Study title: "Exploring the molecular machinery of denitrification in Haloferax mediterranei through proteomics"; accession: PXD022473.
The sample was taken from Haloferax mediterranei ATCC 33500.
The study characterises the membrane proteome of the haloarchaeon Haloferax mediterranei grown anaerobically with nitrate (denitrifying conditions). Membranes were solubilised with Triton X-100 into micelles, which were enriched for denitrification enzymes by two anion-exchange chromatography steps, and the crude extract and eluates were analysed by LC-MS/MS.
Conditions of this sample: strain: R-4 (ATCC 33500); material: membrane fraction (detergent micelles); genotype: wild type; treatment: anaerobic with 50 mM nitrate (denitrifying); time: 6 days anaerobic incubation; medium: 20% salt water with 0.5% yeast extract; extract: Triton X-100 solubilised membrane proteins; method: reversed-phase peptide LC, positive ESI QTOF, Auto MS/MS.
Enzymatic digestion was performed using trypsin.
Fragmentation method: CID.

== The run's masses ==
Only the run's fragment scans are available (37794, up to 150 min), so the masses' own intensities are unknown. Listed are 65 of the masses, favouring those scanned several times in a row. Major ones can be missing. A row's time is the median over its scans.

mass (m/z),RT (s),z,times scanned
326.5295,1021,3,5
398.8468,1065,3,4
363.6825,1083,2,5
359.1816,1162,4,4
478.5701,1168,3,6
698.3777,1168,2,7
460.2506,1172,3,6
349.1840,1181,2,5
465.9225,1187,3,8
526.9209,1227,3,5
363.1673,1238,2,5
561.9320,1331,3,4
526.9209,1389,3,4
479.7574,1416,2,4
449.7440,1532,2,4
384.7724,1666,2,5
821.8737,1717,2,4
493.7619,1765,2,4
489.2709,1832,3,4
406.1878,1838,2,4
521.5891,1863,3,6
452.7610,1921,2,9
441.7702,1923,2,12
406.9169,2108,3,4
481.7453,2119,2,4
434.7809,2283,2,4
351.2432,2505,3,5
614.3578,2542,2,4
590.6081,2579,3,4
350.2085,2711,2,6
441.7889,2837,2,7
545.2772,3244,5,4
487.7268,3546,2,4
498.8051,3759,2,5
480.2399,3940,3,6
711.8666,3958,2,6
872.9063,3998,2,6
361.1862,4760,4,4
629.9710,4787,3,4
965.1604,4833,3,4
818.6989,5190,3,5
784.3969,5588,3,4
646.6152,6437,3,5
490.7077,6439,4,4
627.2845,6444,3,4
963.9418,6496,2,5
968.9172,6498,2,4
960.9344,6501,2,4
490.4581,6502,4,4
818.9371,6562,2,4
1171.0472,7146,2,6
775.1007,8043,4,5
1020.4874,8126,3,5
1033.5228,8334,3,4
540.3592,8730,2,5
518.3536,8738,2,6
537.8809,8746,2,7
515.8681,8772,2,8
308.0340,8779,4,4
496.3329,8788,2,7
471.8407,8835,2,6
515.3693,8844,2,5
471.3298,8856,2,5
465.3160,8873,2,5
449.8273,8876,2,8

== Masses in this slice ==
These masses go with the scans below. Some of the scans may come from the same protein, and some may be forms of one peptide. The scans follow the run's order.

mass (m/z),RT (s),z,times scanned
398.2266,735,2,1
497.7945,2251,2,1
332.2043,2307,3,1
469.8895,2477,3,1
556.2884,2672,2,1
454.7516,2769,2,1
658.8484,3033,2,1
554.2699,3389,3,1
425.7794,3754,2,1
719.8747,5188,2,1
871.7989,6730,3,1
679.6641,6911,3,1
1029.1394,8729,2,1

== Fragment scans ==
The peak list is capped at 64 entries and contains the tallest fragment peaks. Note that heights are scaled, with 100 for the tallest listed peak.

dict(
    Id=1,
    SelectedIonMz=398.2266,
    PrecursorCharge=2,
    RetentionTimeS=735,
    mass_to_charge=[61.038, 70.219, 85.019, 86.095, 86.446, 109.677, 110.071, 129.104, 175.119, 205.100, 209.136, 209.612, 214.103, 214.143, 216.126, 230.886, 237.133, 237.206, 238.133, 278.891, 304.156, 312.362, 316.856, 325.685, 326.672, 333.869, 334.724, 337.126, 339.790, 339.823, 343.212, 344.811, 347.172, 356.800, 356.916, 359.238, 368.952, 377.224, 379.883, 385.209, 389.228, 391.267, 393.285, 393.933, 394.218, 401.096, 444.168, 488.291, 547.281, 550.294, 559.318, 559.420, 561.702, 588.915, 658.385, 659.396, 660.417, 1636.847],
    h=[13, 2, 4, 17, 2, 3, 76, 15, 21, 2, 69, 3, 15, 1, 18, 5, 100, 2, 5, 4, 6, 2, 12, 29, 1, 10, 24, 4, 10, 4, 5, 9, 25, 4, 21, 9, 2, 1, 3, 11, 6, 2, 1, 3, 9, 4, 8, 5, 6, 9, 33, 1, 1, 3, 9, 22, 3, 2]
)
Explained peaks: {"175.119": "y1 +R", "359.238": "y3 +LA", "559.318": "y5 +AE", "658.385": "y6 +V", "237.133": "b2 +HV", "550.294": "b5 +AEL", "209.136": "a2", "385.209": "int. AELA", "86.095": "immonium L/I", "110.071": "immonium H"}
Match: HVAELAR, near certain, 99%
Source protein: Aspartyl/glutamyl-tRNA(Asn/Gln) amidotransferase subunit C (gatC, I3R3F8)

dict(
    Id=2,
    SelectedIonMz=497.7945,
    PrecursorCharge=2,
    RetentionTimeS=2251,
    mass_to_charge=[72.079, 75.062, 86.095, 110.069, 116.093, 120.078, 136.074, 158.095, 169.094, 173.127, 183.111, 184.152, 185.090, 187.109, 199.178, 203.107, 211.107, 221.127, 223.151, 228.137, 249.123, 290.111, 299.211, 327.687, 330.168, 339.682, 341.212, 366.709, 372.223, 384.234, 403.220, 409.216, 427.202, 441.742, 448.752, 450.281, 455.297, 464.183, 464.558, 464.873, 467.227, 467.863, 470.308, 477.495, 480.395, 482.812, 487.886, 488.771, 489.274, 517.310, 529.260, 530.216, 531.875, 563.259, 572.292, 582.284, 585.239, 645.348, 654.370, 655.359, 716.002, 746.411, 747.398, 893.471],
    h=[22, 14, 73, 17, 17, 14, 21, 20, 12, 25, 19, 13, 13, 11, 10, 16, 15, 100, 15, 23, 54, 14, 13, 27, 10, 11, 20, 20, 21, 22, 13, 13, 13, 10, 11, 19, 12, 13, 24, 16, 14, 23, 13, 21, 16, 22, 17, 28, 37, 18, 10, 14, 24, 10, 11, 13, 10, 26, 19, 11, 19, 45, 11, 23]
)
Explained peaks: {"517.310": "y4", "654.370": "y5 +H", "327.687": "y5²⁺", "384.234": "y6²⁺ +L", "228.137": "b2 +LN", "341.212": "b3 +L", "158.095": "y1-NH3", "211.107": "b2-NH3", "489.274": "parent-NH3²⁺", "86.095": "immonium L/I", "110.069": "immonium H"}
Match: LNLHLTQR, very likely, 90%
Source protein: Thymidylate synthase (thyA, I3R8M3)

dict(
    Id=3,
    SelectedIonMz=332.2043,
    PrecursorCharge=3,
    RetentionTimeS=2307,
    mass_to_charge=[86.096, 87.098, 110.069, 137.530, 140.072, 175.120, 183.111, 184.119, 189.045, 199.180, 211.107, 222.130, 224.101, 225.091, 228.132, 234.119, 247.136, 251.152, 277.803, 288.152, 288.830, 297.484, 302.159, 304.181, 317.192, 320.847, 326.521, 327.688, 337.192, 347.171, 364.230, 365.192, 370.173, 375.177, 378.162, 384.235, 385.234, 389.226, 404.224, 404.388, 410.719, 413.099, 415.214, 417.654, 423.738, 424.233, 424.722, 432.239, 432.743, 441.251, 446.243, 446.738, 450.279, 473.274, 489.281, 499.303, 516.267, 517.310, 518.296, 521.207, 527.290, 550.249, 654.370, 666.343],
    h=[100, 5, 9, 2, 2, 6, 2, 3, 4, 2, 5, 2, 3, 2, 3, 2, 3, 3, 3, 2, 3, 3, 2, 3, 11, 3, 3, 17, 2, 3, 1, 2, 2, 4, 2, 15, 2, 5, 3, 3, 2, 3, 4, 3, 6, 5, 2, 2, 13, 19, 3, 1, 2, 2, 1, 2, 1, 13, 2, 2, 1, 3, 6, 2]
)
The same neutral mass as scan 2, at another charge. Recurring here: scan 2's b2, y4, y5, y5²⁺ and y6²⁺.
Explained peaks: {"175.120": "y1 +R", "404.224": "y3 +TQ", "517.310": "y4 +L", "654.370": "y5 +H", "327.688": "y5²⁺", "384.235": "y6²⁺ +L", "441.251": "y7²⁺ +N", "228.132": "b2 +LN", "499.303": "y4-H2O", "432.239": "y7-H2O²⁺", "432.743": "y7-NH3²⁺", "211.107": "b2-NH3", "326.521": "parent-NH3³⁺", "251.152": "int. LH", "365.192": "int. NLH", "86.096": "immonium L/I", "110.069": "immonium H", "87.098": "immonium L/I iso1"}
Match: LNLHLTQR, very likely, 90%
Source protein: Thymidylate synthase (thyA, I3R8M3)

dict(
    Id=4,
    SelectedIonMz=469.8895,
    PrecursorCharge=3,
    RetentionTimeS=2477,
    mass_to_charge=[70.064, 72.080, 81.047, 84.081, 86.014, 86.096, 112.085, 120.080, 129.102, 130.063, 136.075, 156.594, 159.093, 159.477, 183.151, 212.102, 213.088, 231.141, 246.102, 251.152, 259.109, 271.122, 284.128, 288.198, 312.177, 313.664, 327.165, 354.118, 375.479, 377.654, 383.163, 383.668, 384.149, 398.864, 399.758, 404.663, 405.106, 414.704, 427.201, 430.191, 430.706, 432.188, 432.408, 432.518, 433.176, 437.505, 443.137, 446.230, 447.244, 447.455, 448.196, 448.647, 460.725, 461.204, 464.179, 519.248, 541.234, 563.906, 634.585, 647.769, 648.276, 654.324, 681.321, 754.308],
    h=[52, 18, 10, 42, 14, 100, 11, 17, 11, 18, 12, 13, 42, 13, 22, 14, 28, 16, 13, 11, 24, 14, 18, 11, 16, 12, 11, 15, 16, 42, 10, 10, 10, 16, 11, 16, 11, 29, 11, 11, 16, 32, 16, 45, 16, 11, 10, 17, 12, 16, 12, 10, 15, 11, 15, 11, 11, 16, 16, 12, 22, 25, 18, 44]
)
Explained peaks: {"312.177": "y2 +HR", "156.594": "y2²⁺", "427.201": "y3 +D", "754.308": "y6 +PDD", "377.654": "y6²⁺", "647.769": "y11²⁺", "654.324": "b6", "183.151": "a2", "443.137": "int. PDDD", "541.234": "int. PGEAW", "70.064": "immonium P", "86.096": "immonium L/I", "112.085": "immonium R-NH3", "159.093": "immonium W"}
Match: LPGEAWPDDDHR, very likely, 85% / none of these, long shot, 15%
Source protein: Thymidylate synthase (thyA, I3R8M3)

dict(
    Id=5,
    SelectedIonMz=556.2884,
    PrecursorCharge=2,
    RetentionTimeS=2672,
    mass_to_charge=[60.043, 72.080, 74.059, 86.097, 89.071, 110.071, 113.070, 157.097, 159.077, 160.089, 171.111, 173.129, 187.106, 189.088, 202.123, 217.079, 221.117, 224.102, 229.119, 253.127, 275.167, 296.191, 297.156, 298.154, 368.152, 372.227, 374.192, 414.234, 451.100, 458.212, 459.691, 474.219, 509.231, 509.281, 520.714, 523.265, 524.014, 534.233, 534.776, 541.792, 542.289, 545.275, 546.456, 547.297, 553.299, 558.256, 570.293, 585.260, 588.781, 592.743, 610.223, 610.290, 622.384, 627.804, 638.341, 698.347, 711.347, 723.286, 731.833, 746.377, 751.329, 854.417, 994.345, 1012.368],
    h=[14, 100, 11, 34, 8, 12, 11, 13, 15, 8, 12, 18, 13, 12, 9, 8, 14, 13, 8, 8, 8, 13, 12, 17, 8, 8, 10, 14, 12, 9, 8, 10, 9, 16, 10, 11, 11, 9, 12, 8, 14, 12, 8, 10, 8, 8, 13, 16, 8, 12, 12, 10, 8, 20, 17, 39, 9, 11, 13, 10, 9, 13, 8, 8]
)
Explained peaks: {"638.341": "y6", "854.417": "y8 +DT", "159.077": "b2 +TG", "474.219": "b5 +VDT", "74.059": "a1", "72.080": "immonium V", "86.097": "immonium L/I"}
Match: TGVDTISGFSK, very likely, 90%
Source protein: Thymidylate synthase (thyA, I3R8M3)

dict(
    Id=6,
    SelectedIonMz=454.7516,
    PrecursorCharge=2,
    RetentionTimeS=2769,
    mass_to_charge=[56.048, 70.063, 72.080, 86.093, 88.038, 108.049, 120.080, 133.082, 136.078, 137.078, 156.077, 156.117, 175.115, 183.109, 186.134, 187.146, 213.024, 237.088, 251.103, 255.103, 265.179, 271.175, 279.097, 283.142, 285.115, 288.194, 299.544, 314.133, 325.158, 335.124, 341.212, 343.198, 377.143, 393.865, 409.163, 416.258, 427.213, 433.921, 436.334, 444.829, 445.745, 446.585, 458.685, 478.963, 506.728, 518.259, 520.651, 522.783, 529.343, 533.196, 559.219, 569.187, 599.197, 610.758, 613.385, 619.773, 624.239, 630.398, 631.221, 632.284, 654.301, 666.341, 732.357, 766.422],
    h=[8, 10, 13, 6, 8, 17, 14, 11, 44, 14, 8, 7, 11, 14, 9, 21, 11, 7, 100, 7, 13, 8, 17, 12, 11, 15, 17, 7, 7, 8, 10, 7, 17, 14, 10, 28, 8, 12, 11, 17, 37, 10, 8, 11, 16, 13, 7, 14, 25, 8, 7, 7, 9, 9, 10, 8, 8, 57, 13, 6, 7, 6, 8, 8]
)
Explained peaks: nothing assigned
Match: unidentified

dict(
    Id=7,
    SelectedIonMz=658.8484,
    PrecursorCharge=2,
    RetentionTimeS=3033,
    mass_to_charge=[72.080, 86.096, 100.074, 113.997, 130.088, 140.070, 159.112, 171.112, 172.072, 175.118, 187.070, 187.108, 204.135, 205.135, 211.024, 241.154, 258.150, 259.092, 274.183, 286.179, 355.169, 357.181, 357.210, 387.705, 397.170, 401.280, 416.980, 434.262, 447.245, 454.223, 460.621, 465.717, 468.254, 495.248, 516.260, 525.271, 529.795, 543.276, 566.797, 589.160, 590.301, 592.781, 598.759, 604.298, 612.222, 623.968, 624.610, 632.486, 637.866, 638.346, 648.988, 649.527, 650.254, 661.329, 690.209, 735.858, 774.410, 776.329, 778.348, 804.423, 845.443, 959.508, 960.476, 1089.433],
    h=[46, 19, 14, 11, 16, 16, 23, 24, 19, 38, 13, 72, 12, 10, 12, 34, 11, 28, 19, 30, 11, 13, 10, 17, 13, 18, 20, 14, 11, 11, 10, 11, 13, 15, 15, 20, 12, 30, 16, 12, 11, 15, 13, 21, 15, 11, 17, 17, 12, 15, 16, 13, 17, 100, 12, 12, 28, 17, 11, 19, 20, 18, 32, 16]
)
Explained peaks: {"175.118": "y1 +R", "274.183": "y2 +V", "604.298": "y6", "661.329": "y7 +G", "774.410": "y8 +L", "387.705": "y8²⁺", "845.443": "y9 +A", "960.476": "y10 +D", "516.260": "y11²⁺ +A", "187.108": "b2 +SV", "286.179": "b3 +V", "357.210": "b4 +A", "543.276": "b6 +DA", "454.223": "b5-H2O", "525.271": "b6-H2O", "638.346": "b7-H2O", "159.112": "a2", "171.112": "int. VA", "187.070": "int. AD", "72.080": "immonium V", "86.096": "immonium L/I"}
Match: SVVADALGGTGDVR, near certain, 99%
Source protein: DUF2064 domain-containing protein (HFX_2805, I3R8B9)

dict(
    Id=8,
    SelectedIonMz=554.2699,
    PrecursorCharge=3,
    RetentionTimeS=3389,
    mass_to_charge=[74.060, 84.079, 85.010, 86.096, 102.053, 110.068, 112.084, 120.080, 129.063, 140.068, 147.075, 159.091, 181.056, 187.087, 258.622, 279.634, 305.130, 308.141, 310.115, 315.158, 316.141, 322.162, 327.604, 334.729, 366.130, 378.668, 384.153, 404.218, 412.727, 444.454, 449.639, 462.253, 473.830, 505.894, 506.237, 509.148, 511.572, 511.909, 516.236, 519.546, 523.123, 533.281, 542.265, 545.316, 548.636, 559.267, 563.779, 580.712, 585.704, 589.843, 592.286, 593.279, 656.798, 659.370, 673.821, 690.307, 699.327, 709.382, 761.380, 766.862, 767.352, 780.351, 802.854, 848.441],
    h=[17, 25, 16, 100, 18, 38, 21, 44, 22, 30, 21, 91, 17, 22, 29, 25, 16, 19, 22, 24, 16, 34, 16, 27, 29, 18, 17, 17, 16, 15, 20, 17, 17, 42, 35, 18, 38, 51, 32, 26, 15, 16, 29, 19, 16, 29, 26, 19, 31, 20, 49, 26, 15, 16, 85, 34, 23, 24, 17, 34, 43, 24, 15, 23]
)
Explained peaks: {"761.380": "y6", "563.779": "y9²⁺ +DHL", "592.286": "y10²⁺ +G", "673.821": "y11²⁺ +Y", "766.862": "y12²⁺ +W", "511.572": "y12³⁺", "310.115": "int. GDH", "74.060": "immonium T", "86.096": "immonium L/I", "159.091": "immonium W", "511.909": "y12³⁺ iso1"}
Match: GAWYGDHLDELQTR, very likely, 90%
Source protein: Thymidylate synthase (thyA, I3R8M3)

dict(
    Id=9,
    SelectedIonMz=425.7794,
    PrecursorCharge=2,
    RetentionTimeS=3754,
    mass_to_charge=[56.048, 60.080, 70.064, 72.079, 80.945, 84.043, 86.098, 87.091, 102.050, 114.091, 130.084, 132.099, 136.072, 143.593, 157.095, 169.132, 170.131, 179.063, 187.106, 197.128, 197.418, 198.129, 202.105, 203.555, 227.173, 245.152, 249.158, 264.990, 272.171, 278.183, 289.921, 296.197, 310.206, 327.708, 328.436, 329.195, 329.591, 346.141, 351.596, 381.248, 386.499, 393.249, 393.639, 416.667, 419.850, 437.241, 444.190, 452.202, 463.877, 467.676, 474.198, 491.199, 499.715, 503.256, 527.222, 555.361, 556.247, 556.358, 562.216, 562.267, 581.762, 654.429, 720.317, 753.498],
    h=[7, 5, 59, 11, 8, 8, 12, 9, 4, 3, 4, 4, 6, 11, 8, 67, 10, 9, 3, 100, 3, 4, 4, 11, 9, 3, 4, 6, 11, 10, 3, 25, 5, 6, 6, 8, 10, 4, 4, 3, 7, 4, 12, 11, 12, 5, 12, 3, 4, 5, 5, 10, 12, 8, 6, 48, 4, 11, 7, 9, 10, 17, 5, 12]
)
Explained peaks: {"555.361": "y5", "278.183": "y5²⁺", "654.429": "y6 +V", "753.498": "y7 +V", "197.128": "b2 +PV", "296.197": "b3 +V", "393.249": "b4 +P", "169.132": "a2", "381.248": "int. PLLG", "70.064": "immonium P", "86.098": "immonium L/I", "198.129": "b2 iso1"}
Match: PVVPLLGR, very likely, 90%
Source protein: DUF2064 domain-containing protein (HFX_2805, I3R8B9)

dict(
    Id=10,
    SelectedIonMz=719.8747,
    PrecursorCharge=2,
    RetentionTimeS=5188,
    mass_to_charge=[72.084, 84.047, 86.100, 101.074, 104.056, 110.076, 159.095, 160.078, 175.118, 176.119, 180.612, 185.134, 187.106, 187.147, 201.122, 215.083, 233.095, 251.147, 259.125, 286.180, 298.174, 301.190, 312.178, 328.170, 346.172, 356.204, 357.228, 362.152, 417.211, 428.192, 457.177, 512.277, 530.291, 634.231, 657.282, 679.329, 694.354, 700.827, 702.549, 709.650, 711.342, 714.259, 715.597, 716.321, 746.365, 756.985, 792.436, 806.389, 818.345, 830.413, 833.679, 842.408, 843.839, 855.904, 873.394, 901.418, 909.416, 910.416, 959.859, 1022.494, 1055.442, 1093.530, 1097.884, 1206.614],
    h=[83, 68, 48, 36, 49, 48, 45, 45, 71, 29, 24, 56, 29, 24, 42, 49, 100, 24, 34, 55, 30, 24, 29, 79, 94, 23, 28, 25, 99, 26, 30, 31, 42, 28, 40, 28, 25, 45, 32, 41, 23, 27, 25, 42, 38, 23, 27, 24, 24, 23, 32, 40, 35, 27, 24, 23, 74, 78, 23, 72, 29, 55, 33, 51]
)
Explained peaks: {"175.118": "y1 +R", "746.365": "y6", "909.416": "y7 +Y", "1022.494": "y8 +L", "1093.530": "y9 +A", "1206.614": "y10 +L", "233.095": "b2 +MT", "346.172": "b3 +L", "417.211": "b4 +A", "530.291": "b5 +L", "215.083": "b2-H2O", "328.170": "b3-H2O", "512.277": "b5-H2O", "711.342": "parent-NH3²⁺", "910.416": "y7 iso1"}
Match: MTLALYEDVLDR, very likely, 90%
Source protein: Uncharacterized protein (BM92_02865, A0A059TNS6)

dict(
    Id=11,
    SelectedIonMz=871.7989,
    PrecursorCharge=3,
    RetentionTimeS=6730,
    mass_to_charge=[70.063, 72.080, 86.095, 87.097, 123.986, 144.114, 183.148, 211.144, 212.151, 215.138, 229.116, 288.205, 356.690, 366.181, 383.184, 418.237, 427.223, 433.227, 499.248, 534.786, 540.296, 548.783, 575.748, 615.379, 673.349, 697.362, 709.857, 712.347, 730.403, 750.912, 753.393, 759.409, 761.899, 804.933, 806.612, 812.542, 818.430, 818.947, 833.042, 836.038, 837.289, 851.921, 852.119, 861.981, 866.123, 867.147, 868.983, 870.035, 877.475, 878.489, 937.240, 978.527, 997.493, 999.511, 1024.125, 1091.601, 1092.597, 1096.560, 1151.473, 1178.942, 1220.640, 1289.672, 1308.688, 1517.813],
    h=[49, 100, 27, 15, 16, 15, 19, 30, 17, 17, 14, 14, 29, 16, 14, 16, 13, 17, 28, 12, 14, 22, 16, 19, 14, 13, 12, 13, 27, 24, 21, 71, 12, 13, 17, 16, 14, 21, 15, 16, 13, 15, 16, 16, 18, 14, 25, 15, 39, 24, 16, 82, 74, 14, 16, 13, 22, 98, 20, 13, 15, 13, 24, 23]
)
Explained peaks: {"288.205": "y2 +LR", "615.379": "y5 +DIV", "730.403": "y6 +D", "877.475": "y7 +F", "978.527": "y8 +T", "1091.601": "y9 +L", "1220.640": "y10 +E", "1517.813": "y13 +PLS", "759.409": "y13²⁺", "356.690": "b6²⁺", "997.493": "b9 +VAD", "499.248": "b9²⁺", "1096.560": "b10 +V", "548.783": "b10²⁺", "697.362": "b13²⁺ +PLS", "761.899": "b14²⁺ +E", "818.430": "b15²⁺ +L", "366.181": "b3-NH3", "433.227": "b8-NH3²⁺", "1289.672": "b12-NH3", "866.123": "parent-NH3³⁺", "183.148": "int. PL-CO", "211.144": "int. PL", "215.138": "int. TL", "229.116": "int. LD", "540.296": "int. PLSEL", "70.063": "immonium P", "72.080": "immonium V", "86.095": "immonium L/I"}
Match: ERPTLDVADVPLSELTFDDIVLR, very likely, 90%
Source protein: Thymidylate synthase (thyA, I3R8M3)

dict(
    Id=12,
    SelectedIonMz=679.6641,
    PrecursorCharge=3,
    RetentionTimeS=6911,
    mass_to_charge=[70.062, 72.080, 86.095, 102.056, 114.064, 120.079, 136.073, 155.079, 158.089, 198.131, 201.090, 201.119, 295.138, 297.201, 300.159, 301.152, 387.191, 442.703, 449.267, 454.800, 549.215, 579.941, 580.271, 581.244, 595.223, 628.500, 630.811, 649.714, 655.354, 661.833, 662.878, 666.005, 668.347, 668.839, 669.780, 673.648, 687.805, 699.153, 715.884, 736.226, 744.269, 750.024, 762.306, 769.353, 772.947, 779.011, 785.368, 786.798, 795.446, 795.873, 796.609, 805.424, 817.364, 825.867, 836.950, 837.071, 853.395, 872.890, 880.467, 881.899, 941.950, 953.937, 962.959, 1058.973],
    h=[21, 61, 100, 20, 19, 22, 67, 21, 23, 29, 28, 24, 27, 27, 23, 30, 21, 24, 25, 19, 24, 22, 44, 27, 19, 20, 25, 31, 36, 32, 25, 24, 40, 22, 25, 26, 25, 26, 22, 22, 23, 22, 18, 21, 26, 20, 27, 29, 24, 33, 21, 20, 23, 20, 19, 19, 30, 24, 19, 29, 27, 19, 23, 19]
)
Explained peaks: {"669.780": "y11²⁺", "673.648": "parent-H2O³⁺", "70.062": "immonium P", "86.095": "immonium L/I", "102.056": "immonium E", "120.079": "immonium F"}
Match: TTRLAREHC[Carbamidomethyl]FSPFDSGR, long shot, 30% / none of these, likely, 70%

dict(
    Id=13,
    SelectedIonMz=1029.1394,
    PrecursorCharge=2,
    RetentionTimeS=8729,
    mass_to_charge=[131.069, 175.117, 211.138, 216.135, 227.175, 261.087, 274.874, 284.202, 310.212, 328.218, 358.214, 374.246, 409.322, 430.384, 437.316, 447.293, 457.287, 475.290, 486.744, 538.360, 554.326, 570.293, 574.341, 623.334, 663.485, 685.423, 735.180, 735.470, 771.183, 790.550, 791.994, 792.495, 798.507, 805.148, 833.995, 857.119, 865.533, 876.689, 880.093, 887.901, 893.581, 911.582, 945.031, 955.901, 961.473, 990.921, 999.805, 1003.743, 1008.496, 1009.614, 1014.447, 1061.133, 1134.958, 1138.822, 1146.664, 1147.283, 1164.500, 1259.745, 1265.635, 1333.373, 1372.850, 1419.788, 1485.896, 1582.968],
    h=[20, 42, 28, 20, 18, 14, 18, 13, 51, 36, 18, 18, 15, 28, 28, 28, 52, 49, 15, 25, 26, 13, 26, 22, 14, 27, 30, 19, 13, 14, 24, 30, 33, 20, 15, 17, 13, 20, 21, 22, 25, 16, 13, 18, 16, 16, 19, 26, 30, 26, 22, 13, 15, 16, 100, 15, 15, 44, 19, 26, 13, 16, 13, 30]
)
Explained peaks: {"175.117": "y1 +R", "1146.664": "y10", "1259.745": "y11 +L", "1372.850": "y12 +I", "1485.896": "y13 +L", "1582.968": "y14 +P", "791.994": "y14²⁺", "865.533": "y15²⁺ +F", "227.175": "b2 +LI", "328.218": "b3 +T", "475.290": "b4 +F", "685.423": "b6 +PL", "798.507": "b7 +I", "911.582": "b8 +L", "310.212": "b3-H2O", "554.326": "b5-H2O", "893.581": "b8-H2O", "447.293": "a4", "792.495": "y14²⁺ iso1"}
Match: LITFPLILPTVLVAMLFR, very likely, 90%
Source protein: ABC transporter permease protein (malFG-5, I3R825)

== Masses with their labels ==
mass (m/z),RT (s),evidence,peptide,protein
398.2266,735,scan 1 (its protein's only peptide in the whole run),HVAELAR,gatC (rests on one peptide)
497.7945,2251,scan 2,LNLHLTQR,thyA
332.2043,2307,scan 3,LNLHLTQR,thyA
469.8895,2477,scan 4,LPGEAWPDDDHR,thyA
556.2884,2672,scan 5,TGVDTISGFSK,thyA
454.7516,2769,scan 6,unknown,-
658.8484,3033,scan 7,SVVADALGGTGDVR,DUF2064 domain-containing protein (I3R8B9)
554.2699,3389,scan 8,GAWYGDHLDELQTR,thyA
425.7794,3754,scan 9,PVVPLLGR,DUF2064 domain-containing protein (I3R8B9)
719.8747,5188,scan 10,MTLALYEDVLDR,Uncharacterized protein (A0A059TNS6)
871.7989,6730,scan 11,ERPTLDVADVPLSELTFDDIVLR,thyA
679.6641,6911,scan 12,TTRLAREHC[Carbamidomethyl]FSPFDSGR (only a guess),-
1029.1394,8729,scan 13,LITFPLILPTVLVAMLFR,malFG-5

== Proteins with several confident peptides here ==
- Scans 2, 3, 4, 5, 8 and 11: 5 peptides of Thymidylate synthase (thyA, I3R8M3). These scans cover residues 22-32, 114-125, 183-190, 240-253 and 300-322 of its 336 residues.
- Scans 7 and 9: 2 peptides of DUF2064 domain-containing protein (HFX_2805, I3R8B9). These scans cover residues 79-92 and 126-133 of its 251 residues.